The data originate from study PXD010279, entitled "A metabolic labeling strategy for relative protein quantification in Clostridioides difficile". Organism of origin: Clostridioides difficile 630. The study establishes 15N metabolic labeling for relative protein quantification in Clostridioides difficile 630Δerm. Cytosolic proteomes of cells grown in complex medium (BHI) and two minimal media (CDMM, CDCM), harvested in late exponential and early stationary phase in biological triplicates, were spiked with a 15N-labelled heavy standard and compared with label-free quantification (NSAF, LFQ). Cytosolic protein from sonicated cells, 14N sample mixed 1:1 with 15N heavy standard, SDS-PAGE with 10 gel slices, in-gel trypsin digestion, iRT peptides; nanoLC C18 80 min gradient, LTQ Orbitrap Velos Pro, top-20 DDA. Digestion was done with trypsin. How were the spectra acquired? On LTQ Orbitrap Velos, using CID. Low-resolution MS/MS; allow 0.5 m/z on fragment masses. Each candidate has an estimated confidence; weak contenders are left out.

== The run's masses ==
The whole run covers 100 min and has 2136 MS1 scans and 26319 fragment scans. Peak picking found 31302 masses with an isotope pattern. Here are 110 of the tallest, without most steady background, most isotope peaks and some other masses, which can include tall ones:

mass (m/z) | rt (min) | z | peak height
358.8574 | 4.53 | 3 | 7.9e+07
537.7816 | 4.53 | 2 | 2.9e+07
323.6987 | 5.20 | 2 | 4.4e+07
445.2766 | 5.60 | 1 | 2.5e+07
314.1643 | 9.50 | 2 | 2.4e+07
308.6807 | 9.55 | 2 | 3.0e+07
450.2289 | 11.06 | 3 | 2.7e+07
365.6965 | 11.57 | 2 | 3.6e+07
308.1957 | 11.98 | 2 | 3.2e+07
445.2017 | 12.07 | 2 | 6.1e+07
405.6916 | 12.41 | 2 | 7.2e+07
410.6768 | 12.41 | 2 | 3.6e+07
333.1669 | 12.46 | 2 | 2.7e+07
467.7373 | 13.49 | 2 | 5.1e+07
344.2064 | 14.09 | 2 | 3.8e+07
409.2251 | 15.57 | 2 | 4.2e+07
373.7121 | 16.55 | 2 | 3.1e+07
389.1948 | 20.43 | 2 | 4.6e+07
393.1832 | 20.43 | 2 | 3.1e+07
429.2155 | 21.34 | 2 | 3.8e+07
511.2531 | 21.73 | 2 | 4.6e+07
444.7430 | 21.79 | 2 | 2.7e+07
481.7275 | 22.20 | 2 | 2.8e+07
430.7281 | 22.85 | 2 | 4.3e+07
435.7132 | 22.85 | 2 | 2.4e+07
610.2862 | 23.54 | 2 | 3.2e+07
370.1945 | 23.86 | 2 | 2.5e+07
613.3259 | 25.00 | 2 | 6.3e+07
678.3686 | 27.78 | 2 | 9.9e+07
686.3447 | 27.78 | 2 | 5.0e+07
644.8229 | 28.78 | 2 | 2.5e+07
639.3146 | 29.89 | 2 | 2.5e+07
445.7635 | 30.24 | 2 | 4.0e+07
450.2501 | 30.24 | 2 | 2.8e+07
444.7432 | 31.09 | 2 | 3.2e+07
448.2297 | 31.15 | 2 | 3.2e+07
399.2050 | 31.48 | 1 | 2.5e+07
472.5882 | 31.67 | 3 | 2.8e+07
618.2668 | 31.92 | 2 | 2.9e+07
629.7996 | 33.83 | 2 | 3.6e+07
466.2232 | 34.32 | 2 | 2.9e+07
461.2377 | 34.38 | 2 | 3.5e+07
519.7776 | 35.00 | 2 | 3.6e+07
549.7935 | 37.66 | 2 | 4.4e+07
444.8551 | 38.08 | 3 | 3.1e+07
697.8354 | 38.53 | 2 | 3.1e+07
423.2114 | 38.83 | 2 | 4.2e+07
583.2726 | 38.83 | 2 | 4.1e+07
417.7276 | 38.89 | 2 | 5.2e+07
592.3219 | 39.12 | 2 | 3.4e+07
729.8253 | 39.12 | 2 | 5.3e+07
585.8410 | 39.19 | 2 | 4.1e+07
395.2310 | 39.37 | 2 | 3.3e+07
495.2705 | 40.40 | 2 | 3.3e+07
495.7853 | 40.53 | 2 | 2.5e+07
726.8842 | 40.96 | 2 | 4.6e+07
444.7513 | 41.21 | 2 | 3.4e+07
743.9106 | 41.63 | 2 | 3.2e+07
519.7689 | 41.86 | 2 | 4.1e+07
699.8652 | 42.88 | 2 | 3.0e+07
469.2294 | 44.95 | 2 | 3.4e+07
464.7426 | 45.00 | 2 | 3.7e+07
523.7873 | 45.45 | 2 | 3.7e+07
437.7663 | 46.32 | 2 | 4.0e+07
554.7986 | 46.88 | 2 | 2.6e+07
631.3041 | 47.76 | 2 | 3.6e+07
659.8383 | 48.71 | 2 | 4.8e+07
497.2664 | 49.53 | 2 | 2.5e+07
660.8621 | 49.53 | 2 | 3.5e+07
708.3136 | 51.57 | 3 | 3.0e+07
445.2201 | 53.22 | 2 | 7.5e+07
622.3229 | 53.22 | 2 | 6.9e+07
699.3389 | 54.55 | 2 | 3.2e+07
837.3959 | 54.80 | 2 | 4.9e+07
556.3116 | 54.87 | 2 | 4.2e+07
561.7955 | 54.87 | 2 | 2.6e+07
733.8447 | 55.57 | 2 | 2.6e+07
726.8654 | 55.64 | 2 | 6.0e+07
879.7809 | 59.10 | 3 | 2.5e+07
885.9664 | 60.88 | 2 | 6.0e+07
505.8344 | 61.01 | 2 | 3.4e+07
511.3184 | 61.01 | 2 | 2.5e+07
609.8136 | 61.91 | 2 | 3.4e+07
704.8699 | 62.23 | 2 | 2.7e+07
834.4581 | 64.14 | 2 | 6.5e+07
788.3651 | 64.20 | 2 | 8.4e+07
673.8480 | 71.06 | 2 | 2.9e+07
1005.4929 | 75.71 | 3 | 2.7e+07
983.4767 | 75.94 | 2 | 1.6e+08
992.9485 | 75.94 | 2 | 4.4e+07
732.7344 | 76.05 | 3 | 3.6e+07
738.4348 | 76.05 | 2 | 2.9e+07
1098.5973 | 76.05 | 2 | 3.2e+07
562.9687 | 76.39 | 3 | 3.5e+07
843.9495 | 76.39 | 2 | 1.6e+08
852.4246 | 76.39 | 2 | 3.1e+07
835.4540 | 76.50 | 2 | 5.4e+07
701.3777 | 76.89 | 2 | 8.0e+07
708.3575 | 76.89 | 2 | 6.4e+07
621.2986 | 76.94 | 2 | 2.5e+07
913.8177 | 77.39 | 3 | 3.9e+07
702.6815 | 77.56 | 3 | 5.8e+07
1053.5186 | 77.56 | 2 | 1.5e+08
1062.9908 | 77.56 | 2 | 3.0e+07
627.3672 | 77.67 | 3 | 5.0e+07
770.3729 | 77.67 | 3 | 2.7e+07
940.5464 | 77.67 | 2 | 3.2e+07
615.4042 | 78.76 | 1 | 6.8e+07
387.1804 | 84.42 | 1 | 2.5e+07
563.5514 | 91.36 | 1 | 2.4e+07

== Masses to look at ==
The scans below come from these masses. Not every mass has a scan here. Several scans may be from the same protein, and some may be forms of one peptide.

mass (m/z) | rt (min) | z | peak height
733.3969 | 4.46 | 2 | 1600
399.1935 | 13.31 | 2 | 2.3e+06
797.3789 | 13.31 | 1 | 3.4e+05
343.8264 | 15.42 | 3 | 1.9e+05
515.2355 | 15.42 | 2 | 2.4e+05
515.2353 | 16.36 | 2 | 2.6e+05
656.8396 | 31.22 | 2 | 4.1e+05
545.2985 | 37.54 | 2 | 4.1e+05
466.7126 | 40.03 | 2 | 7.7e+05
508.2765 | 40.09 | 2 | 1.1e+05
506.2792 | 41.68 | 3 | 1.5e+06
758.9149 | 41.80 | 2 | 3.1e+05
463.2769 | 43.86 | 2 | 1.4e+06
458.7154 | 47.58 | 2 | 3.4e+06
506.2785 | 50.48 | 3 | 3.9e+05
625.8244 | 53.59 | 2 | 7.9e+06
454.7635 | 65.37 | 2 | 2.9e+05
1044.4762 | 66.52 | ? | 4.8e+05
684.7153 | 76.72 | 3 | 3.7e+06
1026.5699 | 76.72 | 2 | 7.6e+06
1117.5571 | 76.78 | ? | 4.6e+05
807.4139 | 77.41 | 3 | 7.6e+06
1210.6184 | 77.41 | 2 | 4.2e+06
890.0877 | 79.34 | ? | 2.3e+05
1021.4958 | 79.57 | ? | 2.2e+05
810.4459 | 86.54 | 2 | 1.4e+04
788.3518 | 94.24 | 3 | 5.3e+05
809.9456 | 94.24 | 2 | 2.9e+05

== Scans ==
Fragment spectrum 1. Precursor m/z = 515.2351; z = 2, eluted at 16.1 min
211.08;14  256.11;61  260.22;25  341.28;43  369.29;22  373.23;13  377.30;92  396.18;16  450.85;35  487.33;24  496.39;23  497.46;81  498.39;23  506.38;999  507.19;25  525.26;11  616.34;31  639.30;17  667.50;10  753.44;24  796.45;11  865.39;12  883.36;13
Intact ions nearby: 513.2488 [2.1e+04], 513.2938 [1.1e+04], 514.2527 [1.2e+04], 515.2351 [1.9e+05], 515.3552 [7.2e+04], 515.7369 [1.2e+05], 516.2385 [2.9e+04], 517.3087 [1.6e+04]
Matches:
1. EFHENPEK [99%]
Fragment matches: y3+ +PEK (373.23) | y4+ +N (487.33) | y5+ +E (616.34) | y6+ +H (753.44) | y6++ (377.30) | y7++ +F (450.85) | b2-NH3+ (260.22) | b3-H2O+ (396.18) | b4-H2O+ (525.26) | b5-H2O+ (639.30) | b7-H2O+ (865.39) | precursor-H2O++ (506.38)

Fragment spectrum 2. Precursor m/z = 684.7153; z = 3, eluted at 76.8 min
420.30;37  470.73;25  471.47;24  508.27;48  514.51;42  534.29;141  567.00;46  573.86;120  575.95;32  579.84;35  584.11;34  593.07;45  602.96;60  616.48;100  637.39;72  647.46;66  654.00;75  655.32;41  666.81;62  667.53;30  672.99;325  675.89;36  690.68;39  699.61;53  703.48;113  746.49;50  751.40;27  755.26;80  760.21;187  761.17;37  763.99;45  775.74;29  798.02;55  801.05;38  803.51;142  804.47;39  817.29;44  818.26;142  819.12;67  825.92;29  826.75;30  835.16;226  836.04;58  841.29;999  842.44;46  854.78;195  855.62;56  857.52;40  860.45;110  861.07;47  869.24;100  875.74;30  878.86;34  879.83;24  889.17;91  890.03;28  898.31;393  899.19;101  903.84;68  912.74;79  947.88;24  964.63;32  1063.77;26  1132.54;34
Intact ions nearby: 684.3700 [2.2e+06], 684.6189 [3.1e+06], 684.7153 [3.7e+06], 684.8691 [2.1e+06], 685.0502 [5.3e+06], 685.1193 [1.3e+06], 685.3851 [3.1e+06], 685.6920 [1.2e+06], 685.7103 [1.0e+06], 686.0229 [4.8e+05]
Matches:
1. EVSPLEPLVVSVGVLNSGTR [99%]
Fragment matches: y4+ (420.30) | y5+ +N (534.29) | y6+ +L (647.46) | y7+ +V (746.49) | y8+ +G (803.51) | y14++ (699.61) | y15++ +E (763.99) | y17++ +PL (869.24) | y18++ +S (912.74) | b6+ (655.32) | b9+ +PLV (964.63) | b10+ +V (1063.77) | b14++ (703.48) | b15++ +L (760.21) | b18++ +NSG (889.17) | b6-H2O+ (637.39) | b12-H2O++ (616.48) | y8+ 13C (804.47)

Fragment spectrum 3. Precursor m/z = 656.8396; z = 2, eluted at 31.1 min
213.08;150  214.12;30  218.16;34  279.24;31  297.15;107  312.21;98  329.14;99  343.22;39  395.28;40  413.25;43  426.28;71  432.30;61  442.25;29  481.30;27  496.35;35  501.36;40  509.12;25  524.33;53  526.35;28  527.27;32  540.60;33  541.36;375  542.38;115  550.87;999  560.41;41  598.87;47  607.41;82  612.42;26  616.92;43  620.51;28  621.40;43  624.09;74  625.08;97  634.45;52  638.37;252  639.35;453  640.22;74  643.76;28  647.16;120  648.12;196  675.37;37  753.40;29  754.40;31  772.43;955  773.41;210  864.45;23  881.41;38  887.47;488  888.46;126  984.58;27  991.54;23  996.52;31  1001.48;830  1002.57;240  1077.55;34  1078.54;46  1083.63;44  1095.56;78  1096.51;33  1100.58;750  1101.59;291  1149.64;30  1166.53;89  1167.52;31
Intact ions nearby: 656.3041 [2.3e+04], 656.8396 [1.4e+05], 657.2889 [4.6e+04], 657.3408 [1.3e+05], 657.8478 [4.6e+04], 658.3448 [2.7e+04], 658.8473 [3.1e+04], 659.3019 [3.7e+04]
Matches:
1. VIVNDPDQDVAK [99%]
Fragment matches: y2+ +AK (218.16) | y4+ +DV (432.30) | y5+ +Q (560.41) | y6+ +D (675.37) | y7+ +P (772.43) | y8+ +D (887.47) | y9+ +N (1001.48) | y9++ (501.36) | y10+ +V (1100.58) | y10++ (550.87) | y11++ +I (607.41) | b2+ +VI (213.08) | b3+ +V (312.21) | b4+ +N (426.28) | b5+ +D (541.36) | b6+ +P (638.37) | b7+ +D (753.40) | b8+ +Q (881.41) | b9+ +D (996.52) | b10+ +V (1095.56) | b11+ +A (1166.53) | y6-H2O++ (329.14) | y7-H2O+ (754.40) | b5-NH3+ (524.33) | b6-H2O+ (620.51) | b6-NH3+ (621.40) | b8-NH3+ (864.45) | b10-H2O+ (1077.55) | b10-NH3+ (1078.54) | b11-NH3+ (1149.64) | precursor-H2O++ (648.12) | b5+ 13C (542.38) | y7+ 13C (773.41) | y8+ 13C (888.46) | y9+ 13C (1002.57) | b10+ 13C (1096.51) | y10+ 13C (1101.59) | b11+ 13C (1167.52)

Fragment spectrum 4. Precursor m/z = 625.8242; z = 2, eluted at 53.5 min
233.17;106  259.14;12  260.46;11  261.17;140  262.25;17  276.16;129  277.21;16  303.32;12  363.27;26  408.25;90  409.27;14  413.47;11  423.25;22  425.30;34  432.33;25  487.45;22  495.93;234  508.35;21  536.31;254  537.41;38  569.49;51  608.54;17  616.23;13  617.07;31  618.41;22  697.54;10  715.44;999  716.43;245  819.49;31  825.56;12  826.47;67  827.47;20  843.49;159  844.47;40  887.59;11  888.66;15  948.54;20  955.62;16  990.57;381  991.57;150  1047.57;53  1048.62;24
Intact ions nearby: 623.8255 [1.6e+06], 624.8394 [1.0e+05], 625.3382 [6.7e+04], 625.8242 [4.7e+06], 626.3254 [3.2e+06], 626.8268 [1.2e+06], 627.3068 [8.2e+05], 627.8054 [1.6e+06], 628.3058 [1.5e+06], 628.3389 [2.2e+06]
Matches:
1. LFFQPGEEVGK [99%]
Fragment matches: y4+ (432.33) | y6+ +GE (618.41) | y7+ +P (715.44) | y8+ +Q (843.49) | y9+ +F (990.57) | y9++ (495.93) | y10++ +F (569.49) | b2+ +LF (261.17) | b3+ +F (408.25) | b4+ +Q (536.31) | b7+ +PGE (819.49) | b8+ +E (948.54) | b9+ +V (1047.57) | y8-NH3+ (826.47) | a2+ (233.17) | a4+ (508.35) | precursor-H2O++ (617.07) | b3+ 13C (409.27) | b4+ 13C (537.41) | y7+ 13C (716.43) | y8-NH3+ 13C (827.47) | y8+ 13C (844.47) | y9+ 13C (991.57) | b9+ 13C (1048.62)

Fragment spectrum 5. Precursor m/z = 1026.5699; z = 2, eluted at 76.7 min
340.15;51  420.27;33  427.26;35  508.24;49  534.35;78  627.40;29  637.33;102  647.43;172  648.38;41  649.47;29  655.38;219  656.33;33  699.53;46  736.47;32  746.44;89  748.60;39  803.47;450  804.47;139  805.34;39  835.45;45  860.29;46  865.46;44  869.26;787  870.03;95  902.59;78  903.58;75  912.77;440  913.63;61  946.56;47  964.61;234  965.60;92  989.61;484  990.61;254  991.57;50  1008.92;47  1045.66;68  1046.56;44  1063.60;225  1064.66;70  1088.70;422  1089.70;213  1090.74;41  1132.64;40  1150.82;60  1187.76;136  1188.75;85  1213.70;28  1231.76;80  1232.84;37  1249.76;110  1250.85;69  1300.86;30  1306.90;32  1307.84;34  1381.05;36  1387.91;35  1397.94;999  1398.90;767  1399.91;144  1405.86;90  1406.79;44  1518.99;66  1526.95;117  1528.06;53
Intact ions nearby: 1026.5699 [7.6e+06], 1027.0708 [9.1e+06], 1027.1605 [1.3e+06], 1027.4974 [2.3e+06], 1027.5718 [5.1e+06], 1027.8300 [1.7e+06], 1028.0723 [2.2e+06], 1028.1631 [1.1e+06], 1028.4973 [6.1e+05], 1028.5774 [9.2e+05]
The same neutral mass as scan 2, at another charge and at about the same time. Shared peaks include that scan's y4+, y5+, y6+, y7+, y8+, y14++, y17++ and y18++.
Matches:
1. EVSPLEPLVVSVGVLNSGTR [99%]
Fragment matches: y4+ (420.27) | y5+ +N (534.35) | y6+ +L (647.43) | y7+ +V (746.44) | y8+ +G (803.47) | y9+ +V (902.59) | y10+ +S (989.61) | y11+ +V (1088.70) | y12+ +V (1187.76) | y13+ +L (1300.86) | y14+ +P (1397.94) | y14++ (699.53) | y15+ +E (1526.95) | y17++ +PL (869.26) | y18++ +S (912.77) | b6+ (655.38) | b8+ +PL (865.46) | b9+ +V (964.61) | b10+ +V (1063.60) | b11+ +S (1150.82) | b12+ +V (1249.76) | b13+ +G (1306.90) | b14+ +V (1405.86) | b15+ +L (1518.99) | b6-H2O+ (637.33) | b9-H2O+ (946.56) | b10-H2O+ (1045.66) | b11-H2O+ (1132.64) | b12-H2O+ (1231.76) | b14-H2O+ (1387.91) | a6+ (627.40) | y6+ 13C (648.38) | b6+ 13C (656.33) | y8+ 13C (804.47) | b9+ 13C (965.60) | y10+ 13C (990.61) | b10-H2O+ 13C (1046.56) | b10+ 13C (1064.66) | y11+ 13C (1089.70) | y12+ 13C (1188.75) | b12-H2O+ 13C (1232.84) | b12+ 13C (1250.85) | y14+ 13C (1398.90) | b14+ 13C (1406.79) | y15+ 13C (1528.06)

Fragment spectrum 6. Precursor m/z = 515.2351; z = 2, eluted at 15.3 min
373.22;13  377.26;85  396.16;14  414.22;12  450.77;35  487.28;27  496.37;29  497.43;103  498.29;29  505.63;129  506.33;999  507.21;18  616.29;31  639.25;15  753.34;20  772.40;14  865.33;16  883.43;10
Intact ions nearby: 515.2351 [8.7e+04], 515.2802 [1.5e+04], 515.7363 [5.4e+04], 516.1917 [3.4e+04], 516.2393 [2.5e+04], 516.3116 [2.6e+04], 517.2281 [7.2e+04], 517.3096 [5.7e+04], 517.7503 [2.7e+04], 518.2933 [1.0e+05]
Same precursor as scan 1. The peaks in common include scan 1's y3+, y4+, y5+, y6+, y6++ and y7++.
Matches:
1. EFHENPEK [99%]
Fragment matches: y3+ +PEK (373.22) | y4+ +N (487.28) | y5+ +E (616.29) | y6+ +H (753.34) | y6++ (377.26) | y7++ +F (450.77) | b3+ +EFH (414.22) | b3-H2O+ (396.16) | b5-H2O+ (639.25) | b7-H2O+ (865.33) | precursor-H2O++ (506.33)

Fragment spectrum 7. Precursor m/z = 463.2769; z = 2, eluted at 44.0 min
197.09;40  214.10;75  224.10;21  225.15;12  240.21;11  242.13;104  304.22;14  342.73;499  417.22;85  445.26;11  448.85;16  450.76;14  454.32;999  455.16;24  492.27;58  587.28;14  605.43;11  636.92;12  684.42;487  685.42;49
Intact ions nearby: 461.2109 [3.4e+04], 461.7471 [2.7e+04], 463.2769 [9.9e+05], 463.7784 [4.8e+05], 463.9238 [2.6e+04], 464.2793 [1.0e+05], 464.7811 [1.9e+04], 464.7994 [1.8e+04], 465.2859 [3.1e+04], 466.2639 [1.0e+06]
Matches:
1. QIPGILER [99%]
Fragment matches: y3+ +LER (417.22) | y6+ +PGI (684.42) | y6++ (342.73) | b2+ +QI (242.13) | b2-H2O+ (224.10) | b5-NH3+ (492.27) | a2+ (214.10) | precursor-H2O++ (454.32) | y6+ 13C (685.42)

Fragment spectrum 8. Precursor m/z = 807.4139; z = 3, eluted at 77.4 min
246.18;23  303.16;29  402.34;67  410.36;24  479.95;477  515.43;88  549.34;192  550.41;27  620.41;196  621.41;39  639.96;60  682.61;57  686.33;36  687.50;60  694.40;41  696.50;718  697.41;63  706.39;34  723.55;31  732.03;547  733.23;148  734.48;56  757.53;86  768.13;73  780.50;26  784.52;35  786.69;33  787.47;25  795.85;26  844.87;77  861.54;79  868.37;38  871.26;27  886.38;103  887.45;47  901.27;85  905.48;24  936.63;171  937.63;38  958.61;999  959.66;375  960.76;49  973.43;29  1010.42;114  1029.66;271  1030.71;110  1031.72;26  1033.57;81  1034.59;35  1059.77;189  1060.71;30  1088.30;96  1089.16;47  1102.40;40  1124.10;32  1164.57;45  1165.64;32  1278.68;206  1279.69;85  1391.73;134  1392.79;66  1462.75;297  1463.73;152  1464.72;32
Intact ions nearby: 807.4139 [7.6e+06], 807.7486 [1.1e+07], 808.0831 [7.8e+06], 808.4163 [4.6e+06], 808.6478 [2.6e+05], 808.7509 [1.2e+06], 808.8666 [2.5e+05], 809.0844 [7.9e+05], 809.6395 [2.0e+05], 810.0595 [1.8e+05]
Matches:
1. VTGAEDLAEFMNIAPGALAFVGAR [99%]
Fragment matches: y2+ +AR (246.18) | y3+ +G (303.16) | y4+ +V (402.34) | y5+ +F (549.34) | y6+ +A (620.41) | y9+ +GAL (861.54) | y10+ +P (958.61) | y10++ (479.95) | y11+ +A (1029.66) | y11++ (515.43) | y14++ +MNI (694.40) | y15++ +F (768.13) | b7+ (686.33) | b8+ +A (757.53) | b9+ +E (886.38) | b10+ +F (1033.57) | b11+ +M (1164.57) | b12+ +N (1278.68) | b12++ (639.96) | b13+ +I (1391.73) | b13++ (696.50) | b14+ +A (1462.75) | b14++ (732.03) | b15++ +P (780.50) | b18++ +GAL (901.27) | b19++ +A (936.63) | b20++ +F (1010.42) | b21++ +V (1059.77) | b22++ +G (1088.30) | b13-H2O++ (687.50) | y5+ 13C (550.41) | y6+ 13C (621.41) | b9+ 13C (887.45) | y10+ 13C (959.66) | y11+ 13C (1030.71) | b10+ 13C (1034.59) | b11+ 13C (1165.64) | b12+ 13C (1279.69) | b13+ 13C (1392.79) | b14+ 13C (1463.73)

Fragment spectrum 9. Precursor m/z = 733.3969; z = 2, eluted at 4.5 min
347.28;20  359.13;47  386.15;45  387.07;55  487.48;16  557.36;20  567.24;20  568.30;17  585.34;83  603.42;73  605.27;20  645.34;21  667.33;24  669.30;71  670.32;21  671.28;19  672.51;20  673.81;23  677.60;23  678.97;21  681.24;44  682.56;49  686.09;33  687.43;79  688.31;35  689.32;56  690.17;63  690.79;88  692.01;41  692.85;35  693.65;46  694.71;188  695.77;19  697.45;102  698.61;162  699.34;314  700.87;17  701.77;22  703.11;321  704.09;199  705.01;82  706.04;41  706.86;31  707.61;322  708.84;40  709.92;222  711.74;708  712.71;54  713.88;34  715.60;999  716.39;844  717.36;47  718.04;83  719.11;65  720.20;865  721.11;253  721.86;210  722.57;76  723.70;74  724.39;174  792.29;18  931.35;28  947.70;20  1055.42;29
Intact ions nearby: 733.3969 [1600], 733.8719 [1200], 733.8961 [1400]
Matches: no confident match

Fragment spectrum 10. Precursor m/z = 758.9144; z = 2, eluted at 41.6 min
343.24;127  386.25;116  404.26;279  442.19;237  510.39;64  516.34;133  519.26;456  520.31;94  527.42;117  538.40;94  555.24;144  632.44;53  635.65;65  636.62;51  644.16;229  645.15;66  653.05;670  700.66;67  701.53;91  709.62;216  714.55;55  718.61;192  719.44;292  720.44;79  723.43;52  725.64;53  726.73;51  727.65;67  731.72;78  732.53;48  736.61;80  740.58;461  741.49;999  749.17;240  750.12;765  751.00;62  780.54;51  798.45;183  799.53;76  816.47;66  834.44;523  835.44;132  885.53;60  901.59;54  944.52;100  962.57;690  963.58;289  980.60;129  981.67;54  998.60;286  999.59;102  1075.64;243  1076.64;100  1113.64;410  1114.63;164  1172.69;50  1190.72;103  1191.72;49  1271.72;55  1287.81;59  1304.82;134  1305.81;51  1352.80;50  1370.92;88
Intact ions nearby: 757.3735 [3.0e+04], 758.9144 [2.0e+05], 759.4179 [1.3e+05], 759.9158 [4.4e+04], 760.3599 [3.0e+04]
Matches:
1. VLNDIKDSIN[Deamidated]GTVK [99%]
Fragment matches: y4+ (404.26) | y5+ +N[Deamidated] (519.26) | y6+ +I (632.44) | y7+ +S (719.44) | y8+ +D (834.44) | y9+ +K (962.57) | y10+ +I (1075.64) | y11+ +D (1190.72) | y12+ +N (1304.82) | y12++ (653.05) | y13++ +L (709.62) | b4+ (442.19) | b5+ +I (555.24) | b7+ +KD (798.45) | b8+ +S (885.53) | b9+ +I (998.60) | b10+ +N[Deamidated] (1113.64) | b12+ +GT (1271.72) | y4-H2O+ (386.25) | y8-H2O+ (816.47) | y9-H2O+ (944.52) | y11-H2O+ (1172.69) | y12-NH3+ (1287.81) | b7-H2O+ (780.54) | b9-H2O+ (980.60) | b13-H2O+ (1352.80) | a5+ (527.42) | b5-NH3+ or y10++ (538.40) | precursor-H2O++ (750.12) | y5+ 13C (520.31) | y7+ 13C (720.44) | b7+ 13C (799.53) | y8+ 13C (835.44) | y9+ 13C (963.58) | b9+ 13C (999.59) | y10+ 13C (1076.64) | b10+ 13C (1114.63) | y11+ 13C (1191.72) | y12+ 13C (1305.81)

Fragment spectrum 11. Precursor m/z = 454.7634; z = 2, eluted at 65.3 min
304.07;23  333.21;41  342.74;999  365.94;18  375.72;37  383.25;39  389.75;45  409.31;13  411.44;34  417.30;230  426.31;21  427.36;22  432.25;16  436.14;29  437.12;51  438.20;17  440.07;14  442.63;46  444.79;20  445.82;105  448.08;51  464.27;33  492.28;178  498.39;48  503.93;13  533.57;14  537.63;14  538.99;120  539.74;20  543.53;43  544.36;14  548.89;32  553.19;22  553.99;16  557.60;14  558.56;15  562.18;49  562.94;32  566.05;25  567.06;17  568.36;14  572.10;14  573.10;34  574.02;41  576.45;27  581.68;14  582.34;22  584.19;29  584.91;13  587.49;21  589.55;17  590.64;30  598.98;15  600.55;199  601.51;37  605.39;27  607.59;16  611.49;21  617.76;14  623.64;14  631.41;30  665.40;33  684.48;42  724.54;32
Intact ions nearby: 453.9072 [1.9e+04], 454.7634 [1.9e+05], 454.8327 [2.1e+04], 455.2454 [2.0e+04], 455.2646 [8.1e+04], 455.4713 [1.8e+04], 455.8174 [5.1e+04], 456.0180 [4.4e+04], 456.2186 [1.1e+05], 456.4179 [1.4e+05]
Compared with scan 7, the neutral mass is about 17.03 Da lighter. Recurring here: that scan's y3+, y6+ and y6++.
Matches:
1. [Gln->pyro-Glu]-QIPGILER [80%]
Fragment matches: y3+ +LER (417.30) | y6+ +PGI (684.48) | y6++ (342.74) | b5+ (492.28) | b6+ +L (605.39) | precursor-H2O++ (445.82)

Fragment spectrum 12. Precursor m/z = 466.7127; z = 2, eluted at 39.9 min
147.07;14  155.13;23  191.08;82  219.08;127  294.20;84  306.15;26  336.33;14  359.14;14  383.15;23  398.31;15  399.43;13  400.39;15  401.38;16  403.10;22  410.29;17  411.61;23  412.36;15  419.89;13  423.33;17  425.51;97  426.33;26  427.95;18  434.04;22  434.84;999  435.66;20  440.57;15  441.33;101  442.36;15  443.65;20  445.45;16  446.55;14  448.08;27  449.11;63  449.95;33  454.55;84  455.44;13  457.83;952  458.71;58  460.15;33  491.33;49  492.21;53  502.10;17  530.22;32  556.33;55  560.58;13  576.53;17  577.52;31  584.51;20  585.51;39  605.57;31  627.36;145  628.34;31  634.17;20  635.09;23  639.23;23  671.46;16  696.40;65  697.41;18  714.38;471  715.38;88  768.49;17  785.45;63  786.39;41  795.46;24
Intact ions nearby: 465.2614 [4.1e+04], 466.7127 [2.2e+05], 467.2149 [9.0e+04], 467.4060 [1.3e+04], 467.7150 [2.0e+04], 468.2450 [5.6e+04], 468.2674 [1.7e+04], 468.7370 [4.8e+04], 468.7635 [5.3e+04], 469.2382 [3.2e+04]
Matches:
1. M[Oxidation]ASADFFK [99%]
Fragment matches: y2+ +FK (294.20) | y3+ +F (441.33) | y4+ +D (556.33) | y5+ +A (627.36) | y6+ +S (714.38) | y7+ +A (785.45) | b2+ +M[Oxidation]A (219.08) | b3+ +S (306.15) | b5+ +AD (492.21) | b6+ +F (639.23) | b7+ +F (786.39) | y6-H2O+ (696.40) | a2+ (191.08) | precursor-H2O++ (457.83) | y3+ 13C (442.36) | y5+ 13C (628.34) | y6+ 13C (715.38)

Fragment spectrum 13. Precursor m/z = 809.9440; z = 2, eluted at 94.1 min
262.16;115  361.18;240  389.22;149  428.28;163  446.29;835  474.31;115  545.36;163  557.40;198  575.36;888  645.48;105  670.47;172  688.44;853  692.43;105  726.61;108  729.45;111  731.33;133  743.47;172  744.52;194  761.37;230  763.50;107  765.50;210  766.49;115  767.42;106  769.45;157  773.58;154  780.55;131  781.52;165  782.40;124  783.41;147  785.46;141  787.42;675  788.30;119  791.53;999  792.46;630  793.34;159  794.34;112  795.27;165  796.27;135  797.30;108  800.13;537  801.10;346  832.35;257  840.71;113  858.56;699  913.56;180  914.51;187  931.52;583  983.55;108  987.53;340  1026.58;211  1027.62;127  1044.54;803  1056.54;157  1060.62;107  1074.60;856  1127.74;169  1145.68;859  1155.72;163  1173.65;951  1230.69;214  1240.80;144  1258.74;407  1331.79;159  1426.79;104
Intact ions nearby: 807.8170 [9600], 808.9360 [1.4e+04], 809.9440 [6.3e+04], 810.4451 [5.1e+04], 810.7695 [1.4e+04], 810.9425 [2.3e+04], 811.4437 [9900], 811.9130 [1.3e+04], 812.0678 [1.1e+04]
Matches:
1. FNVIASEAVLEGTIR [99%]
Fragment matches: y3+ +TIR (389.22) | y4+ +G (446.29) | y5+ +E (575.36) | y6+ +L (688.44) | y7+ +V (787.42) | y8+ +A (858.56) | y9+ +E (987.53) | y10+ +S (1074.60) | y11+ +A (1145.68) | y12+ +I (1258.74) | b2+ +FN (262.16) | b3+ +V (361.18) | b4+ +I (474.31) | b5+ +A (545.36) | b7+ +SE (761.37) | b8+ +A (832.35) | b9+ +V (931.52) | b10+ +L (1044.54) | b11+ +E (1173.65) | b12+ +G (1230.69) | b13+ +T (1331.79) | y4-H2O+ (428.28) | y5-H2O+ (557.40) | y7-H2O+ (769.45) | y10-H2O+ (1056.54) | b7-H2O+ (743.47) | b9-H2O+ (913.56) | b9-NH3+ (914.51) | b10-H2O+ (1026.58) | b11-H2O+ (1155.72) | b14-H2O+ (1426.79) | y6-H2O+ or y13-H2O++ (670.47) | y7+ 13C (788.30)

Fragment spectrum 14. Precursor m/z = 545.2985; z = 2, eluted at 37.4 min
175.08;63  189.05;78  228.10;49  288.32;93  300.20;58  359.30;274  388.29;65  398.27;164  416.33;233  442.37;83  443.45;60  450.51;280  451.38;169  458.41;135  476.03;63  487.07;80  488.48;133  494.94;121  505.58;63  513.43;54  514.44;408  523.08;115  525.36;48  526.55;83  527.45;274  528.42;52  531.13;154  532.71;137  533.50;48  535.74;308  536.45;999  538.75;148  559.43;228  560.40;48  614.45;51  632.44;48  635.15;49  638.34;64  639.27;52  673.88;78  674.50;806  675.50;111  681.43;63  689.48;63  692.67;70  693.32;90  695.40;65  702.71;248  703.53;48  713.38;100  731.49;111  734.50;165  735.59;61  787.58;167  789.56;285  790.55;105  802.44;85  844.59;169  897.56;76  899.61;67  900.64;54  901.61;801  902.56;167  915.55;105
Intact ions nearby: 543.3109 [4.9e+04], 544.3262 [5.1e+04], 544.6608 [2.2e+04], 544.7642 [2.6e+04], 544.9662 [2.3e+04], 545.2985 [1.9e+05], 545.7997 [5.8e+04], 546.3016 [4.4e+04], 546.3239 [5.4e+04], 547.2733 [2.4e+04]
Matches:
1. TSGGLDTVAIR [99%]
Fragment matches: y1+ +R (175.08) | y2+ +I (288.32) | y3+ +A (359.30) | y4+ +V (458.41) | y5+ +T (559.43) | y6+ +D (674.50) | y7+ +L (787.58) | y8+ +G (844.59) | y9+ +G (901.61) | y10++ +S (494.94) | b2+ +TS (189.05) | b5+ +GGL (416.33) | b7+ +DT (632.44) | b8+ +V (731.49) | b9+ +A (802.44) | b10+ +I (915.55) | b3-H2O+ (228.10) | b5-H2O+ (398.27) | b6-H2O+ (513.43) | b7-H2O+ (614.45) | b8-H2O+ (713.38) | b10-H2O+ (897.56) | a5+ (388.29) | precursor-H2O++ (536.45) | y5+ 13C (560.40) | y6+ 13C (675.50) | y9+ 13C (902.56)

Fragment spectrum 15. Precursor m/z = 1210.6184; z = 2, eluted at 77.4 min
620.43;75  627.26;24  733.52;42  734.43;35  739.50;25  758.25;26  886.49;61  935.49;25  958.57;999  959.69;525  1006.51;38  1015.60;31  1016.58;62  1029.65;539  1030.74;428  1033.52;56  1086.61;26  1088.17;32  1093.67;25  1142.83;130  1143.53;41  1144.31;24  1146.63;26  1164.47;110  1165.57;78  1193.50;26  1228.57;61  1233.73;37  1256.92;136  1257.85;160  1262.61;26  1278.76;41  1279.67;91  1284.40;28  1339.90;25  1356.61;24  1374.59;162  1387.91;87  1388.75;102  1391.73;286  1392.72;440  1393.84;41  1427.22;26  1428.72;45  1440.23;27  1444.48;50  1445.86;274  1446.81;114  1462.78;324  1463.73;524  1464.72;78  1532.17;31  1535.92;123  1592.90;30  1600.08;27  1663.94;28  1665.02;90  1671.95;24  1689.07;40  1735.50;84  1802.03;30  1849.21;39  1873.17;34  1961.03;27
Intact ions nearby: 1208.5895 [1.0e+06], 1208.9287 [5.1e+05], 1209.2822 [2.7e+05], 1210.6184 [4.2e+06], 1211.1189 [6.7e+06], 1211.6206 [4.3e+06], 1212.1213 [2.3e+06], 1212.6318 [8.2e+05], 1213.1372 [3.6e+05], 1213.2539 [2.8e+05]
Same neutral mass as scan 8, at another charge and at about the same time. Shared peaks include scan 8's b10+, b11+, b12+, b13+, b14+, y6+, y10+ and y11+.
Matches:
1. VTGAEDLAEFMNIAPGALAFVGAR [90%]
Fragment matches: y6+ (620.43) | y7+ +L (733.52) | y10+ +PGA (958.57) | y11+ +A (1029.65) | y12+ +I (1142.83) | y13+ +N (1256.92) | y14+ +M (1387.91) | y16+ +EF (1663.94) | b9+ (886.49) | b10+ +F (1033.52) | b11+ +M (1164.47) | b12+ +N (1278.76) | b13+ +I (1391.73) | b14+ +A (1462.78) | b8-H2O+ (739.50) | b10-H2O+ (1015.60) | b10-NH3+ (1016.58) | b11-H2O+ (1146.63) | b13-NH3+ (1374.59) | b14-NH3+ (1445.86) | y10+ 13C (959.69) | y11+ 13C (1030.74) | b11+ 13C (1165.57) | b14-NH3+ 13C (1446.81)

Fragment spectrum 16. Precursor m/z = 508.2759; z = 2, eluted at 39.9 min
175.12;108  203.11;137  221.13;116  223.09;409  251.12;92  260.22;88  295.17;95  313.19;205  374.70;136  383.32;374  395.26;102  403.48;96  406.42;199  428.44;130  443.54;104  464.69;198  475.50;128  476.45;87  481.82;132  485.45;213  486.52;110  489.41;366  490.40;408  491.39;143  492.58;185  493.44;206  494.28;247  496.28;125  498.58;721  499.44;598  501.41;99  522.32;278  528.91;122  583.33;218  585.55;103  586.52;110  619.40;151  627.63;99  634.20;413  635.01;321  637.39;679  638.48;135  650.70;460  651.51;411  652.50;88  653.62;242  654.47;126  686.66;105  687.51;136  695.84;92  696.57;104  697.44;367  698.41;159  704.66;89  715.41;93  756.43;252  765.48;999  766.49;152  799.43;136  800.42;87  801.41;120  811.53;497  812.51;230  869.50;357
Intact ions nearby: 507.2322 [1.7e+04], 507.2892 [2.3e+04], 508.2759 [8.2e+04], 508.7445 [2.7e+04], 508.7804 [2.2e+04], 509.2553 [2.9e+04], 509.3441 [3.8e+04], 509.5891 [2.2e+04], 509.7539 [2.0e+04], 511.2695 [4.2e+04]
Matches:
1. SYKDYVIK [99%]
Fragment matches: y2+ +IK (260.22) | y4+ +YV (522.32) | y5+ +D (637.39) | y6+ +K (765.48) | y6++ (383.32) | b2+ +SY (251.12) | b4+ +KD (494.28) | b6+ +YV (756.43) | b7+ +I (869.50) | y5-H2O+ (619.40) | a2+ (223.09) | y5+ 13C (638.48) | y6+ 13C (766.49)

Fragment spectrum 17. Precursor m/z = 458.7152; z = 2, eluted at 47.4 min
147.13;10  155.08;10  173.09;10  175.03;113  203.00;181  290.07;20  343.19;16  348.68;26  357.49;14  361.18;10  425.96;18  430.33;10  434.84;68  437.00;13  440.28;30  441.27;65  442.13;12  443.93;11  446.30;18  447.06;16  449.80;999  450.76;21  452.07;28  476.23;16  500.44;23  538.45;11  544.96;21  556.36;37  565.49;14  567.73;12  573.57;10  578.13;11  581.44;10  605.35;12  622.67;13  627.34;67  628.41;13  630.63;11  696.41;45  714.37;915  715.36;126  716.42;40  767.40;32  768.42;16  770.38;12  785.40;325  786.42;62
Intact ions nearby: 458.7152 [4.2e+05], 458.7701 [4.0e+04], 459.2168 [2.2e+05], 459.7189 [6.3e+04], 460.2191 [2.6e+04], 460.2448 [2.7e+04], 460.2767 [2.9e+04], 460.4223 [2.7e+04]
Against scan 12, the neutral mass is about 16.00 Da lighter. The peaks in common include that scan's y3+, y4+, y5+, y6+ and y7+. Moved by the same mass: that scan's b2+ to 203.00.
Matches:
1. MASADFFK [99%]
Fragment matches: y3+ +FFK (441.27) | y4+ +D (556.36) | y5+ +A (627.34) | y6+ +S (714.37) | y7+ +A (785.40) | b2+ +MA (203.00) | y6-H2O+ (696.41) | y6-H2O++ (348.68) | y7-H2O+ (767.40) | a2+ (175.03) | precursor-H2O++ (449.80) | y3+ 13C (442.13) | y5+ 13C (628.41) | y6+ 13C (715.36) | y7+ 13C (786.42)

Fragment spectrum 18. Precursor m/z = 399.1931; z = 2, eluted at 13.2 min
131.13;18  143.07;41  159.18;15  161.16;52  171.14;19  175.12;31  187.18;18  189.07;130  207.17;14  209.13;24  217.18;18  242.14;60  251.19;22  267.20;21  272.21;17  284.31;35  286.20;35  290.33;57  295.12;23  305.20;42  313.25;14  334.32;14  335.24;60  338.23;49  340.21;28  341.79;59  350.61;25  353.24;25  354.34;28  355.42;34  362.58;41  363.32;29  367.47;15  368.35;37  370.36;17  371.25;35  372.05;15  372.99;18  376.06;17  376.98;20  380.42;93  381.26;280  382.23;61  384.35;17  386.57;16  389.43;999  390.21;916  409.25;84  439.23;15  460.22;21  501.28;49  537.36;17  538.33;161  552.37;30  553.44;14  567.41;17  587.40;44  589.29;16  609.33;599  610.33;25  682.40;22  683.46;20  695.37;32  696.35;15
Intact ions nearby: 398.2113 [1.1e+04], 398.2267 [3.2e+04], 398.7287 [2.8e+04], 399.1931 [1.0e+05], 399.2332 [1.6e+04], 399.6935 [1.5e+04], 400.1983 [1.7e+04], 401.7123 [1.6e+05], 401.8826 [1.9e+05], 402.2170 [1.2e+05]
Matches:
1. STAEAYR [99%]
Fragment matches: y1+ +R (175.12) | y2+ +Y (338.23) | y3+ +A (409.25) | y4+ +E (538.33) | y5+ +A (609.33) | y5++ (305.20) | b2+ +ST (189.07) | b5+ +AEA (460.22) | b3-H2O+ (242.14) | b4-H2O+ (371.25) | a2+ (161.16) | y5+ 13C (610.33)

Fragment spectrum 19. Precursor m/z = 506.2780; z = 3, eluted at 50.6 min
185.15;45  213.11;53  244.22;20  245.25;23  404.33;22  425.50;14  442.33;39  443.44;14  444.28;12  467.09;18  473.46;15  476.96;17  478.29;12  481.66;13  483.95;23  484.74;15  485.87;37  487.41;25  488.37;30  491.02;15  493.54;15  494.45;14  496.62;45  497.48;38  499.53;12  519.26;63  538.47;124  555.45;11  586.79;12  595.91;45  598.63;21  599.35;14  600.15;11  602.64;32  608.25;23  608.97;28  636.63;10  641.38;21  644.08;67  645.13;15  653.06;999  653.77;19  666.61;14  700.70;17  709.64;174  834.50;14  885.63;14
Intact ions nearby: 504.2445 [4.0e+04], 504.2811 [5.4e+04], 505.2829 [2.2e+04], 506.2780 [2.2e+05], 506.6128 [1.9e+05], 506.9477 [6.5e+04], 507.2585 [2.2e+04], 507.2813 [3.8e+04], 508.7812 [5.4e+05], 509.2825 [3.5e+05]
The same neutral mass as scan 10, at another charge, but 9 min later. Shared peaks include scan 10's b4+, y4+, y5+, y12++ and y13++.
Matches:
1. VLNDIKDSIN[Deamidated]GTVK [98%]
Fragment matches: y4+ (404.33) | y5+ +N[Deamidated] (519.26) | y10++ (538.47) | y11++ +D (595.91) | y12++ +N (653.06) | y13++ +L (709.64) | b2+ +VL (213.11) | b4+ +ND (442.33) | a2+ (185.15) | b4+ 13C (443.44)

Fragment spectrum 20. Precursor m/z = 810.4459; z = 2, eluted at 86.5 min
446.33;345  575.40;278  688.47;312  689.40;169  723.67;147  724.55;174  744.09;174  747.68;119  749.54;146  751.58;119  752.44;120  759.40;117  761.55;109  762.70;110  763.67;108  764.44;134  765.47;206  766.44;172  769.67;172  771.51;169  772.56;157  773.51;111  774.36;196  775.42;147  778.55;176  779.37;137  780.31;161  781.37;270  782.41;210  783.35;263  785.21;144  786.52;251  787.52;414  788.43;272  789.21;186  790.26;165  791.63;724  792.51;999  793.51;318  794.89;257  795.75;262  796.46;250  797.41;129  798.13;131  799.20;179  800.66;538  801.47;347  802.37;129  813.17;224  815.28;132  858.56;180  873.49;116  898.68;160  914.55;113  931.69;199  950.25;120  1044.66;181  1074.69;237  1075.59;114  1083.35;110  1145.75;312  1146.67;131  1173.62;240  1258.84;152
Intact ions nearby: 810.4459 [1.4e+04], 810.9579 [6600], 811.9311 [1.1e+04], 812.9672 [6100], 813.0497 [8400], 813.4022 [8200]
Matches:
1. FNVIASEAVLEGTIR isolated at M+1 [99%]
Fragment matches: y4+ (446.33) | y5+ +E (575.40) | y6+ +L (688.47) | y7+ +V (787.52) | y8+ +A (858.56) | y10+ +SE (1074.69) | y11+ +A (1145.75) | y12+ +I (1258.84) | b7+ (761.55) | b9+ +AV (931.69) | b10+ +L (1044.66) | b11+ +E (1173.62) | b9-NH3+ (914.55) | precursor-H2O++ (800.66) | y6+ 13C (689.40) | y7+ 13C (788.43) | y10+ 13C (1075.59) | y11+ 13C (1146.67)

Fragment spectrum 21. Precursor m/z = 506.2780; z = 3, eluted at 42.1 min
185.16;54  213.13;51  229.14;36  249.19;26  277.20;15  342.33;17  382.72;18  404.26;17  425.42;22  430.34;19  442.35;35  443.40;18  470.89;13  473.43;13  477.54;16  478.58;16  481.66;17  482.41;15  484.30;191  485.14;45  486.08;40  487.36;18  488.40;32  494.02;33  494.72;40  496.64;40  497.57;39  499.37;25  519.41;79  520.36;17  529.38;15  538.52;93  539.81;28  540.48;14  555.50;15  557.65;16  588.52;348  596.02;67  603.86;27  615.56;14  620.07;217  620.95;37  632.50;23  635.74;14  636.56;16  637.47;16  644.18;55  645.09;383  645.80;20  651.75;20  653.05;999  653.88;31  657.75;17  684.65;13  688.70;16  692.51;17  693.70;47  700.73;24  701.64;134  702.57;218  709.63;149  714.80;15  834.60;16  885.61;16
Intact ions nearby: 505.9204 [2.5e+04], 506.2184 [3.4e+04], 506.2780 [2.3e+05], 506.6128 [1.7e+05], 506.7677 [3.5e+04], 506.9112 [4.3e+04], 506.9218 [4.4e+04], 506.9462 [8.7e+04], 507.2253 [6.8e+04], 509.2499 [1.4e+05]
The same precursor as scan 19, but 8 min earlier. The peaks in common include scan 19's b2+, b4+, y5+, y10++, y11++, y12++ and y13++.
Matches:
1. VLNDIKDSIN[Deamidated]GTVK [98%]
Fragment matches: y5+ (519.41) | y6+ +I (632.50) | y10++ (538.52) | y11++ +D (596.02) | y12++ +N (653.05) | y13++ +L (709.63) | b2+ +VL (213.13) | b4+ +ND (442.35) | y2-NH3+ (229.14) | y7-NH3+ (702.57) | a2+ (185.16) | y5+ 13C (520.36)

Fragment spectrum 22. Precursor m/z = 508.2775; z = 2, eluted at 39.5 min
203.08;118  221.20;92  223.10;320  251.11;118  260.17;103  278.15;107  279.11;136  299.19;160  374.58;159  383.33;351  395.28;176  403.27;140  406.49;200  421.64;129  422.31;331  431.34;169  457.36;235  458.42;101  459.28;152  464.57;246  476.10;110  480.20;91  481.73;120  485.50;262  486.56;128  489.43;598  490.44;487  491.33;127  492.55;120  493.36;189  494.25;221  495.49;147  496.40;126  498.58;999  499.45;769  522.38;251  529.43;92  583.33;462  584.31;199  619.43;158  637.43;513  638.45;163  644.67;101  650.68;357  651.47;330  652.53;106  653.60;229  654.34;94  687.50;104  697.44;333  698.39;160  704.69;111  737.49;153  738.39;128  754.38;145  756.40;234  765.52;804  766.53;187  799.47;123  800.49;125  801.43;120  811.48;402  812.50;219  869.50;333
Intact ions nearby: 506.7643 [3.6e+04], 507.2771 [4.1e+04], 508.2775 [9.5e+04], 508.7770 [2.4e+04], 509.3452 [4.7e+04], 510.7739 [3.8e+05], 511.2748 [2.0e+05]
Same precursor as scan 16 and at about the same time. The peaks in common include that scan's b4+, b6+, b7+, y2+, y4+, y5+, y6+ and y6++.
Matches:
1. SYKDYVIK [99%]
Fragment matches: y2+ +IK (260.17) | y4+ +YV (522.38) | y5+ +D (637.43) | y6+ +K (765.52) | y6++ (383.33) | b2+ +SY (251.11) | b4+ +KD (494.25) | b6+ +YV (756.40) | b7+ +I (869.50) | y5-H2O+ (619.43) | a2+ (223.10) | y5+ 13C (638.45) | y6+ 13C (766.53)

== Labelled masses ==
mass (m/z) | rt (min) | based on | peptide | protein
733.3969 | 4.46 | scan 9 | unknown | -
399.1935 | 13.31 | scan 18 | STAEAYR | Peptidase, M20D family (Q18AU1)
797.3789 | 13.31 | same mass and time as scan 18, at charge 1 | STAEAYR | Peptidase, M20D family (Q18AU1)
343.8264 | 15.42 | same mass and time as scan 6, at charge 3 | EFHENPEK | Peptidase, M20D family (Q18AU1)
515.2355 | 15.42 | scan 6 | EFHENPEK | Peptidase, M20D family (Q18AU1)
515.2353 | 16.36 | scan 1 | EFHENPEK | Peptidase, M20D family (Q18AU1)
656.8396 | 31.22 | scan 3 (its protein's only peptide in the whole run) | VIVNDPDQDVAK | rbsB (rests on one peptide)
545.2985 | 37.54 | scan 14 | TSGGLDTVAIR | Threonylcarbamoyl-AMP synthase (Q180X9)
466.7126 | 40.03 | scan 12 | M[Oxidation]ASADFFK | Peptidase, M20D family (Q18AU1)
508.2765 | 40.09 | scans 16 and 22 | SYKDYVIK | Peptidase, M20D family (Q18AU1)
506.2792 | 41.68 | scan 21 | VLNDIKDSIN[Deamidated]GTVK | Peptidase, M20D family (Q18AU1)
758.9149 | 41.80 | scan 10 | VLNDIKDSIN[Deamidated]GTVK | Peptidase, M20D family (Q18AU1)
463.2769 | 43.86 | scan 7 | QIPGILER | Peptidase, M20D family (Q18AU1)
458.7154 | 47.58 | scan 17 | MASADFFK | Peptidase, M20D family (Q18AU1)
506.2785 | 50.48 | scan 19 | VLNDIKDSIN[Deamidated]GTVK | Peptidase, M20D family (Q18AU1)
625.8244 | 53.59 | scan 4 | LFFQPGEEVGK | Peptidase, M20D family (Q18AU1)
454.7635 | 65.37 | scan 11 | [Gln->pyro-Glu]-QIPGILER (uncertain) | Peptidase, M20D family (Q18AU1), if the peptide is right
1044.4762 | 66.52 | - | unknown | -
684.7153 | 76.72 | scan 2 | EVSPLEPLVVSVGVLNSGTR | Peptidase, M20D family (Q18AU1)
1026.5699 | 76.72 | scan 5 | EVSPLEPLVVSVGVLNSGTR | Peptidase, M20D family (Q18AU1)
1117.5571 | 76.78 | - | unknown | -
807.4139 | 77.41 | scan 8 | VTGAEDLAEFMNIAPGALAFVGAR | Peptidase, M20D family (Q18AU1)
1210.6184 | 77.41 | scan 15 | VTGAEDLAEFMNIAPGALAFVGAR | Peptidase, M20D family (Q18AU1)
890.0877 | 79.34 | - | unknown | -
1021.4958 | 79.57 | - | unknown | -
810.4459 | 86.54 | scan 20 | FNVIASEAVLEGTIR isolated at M+1 | Peptidase, M20D family (Q18AU1)
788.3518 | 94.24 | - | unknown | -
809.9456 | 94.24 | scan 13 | FNVIASEAVLEGTIR | Peptidase, M20D family (Q18AU1)

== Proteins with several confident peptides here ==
- Scans 1, 2, 4, 5, 6, 7, 8, 10, 12, 13, 15, 16, 17, 18, 19, 20, 21 and 22: 10 peptides of Peptidase, M20D family (CD630_10860, Q18AU1). These scans cover residues 9-16, 20-27, 115-139, 178-185, 222-256, 265-272, 276-282 and 325-348 of its 387 residues. Scan 11 may belong here too.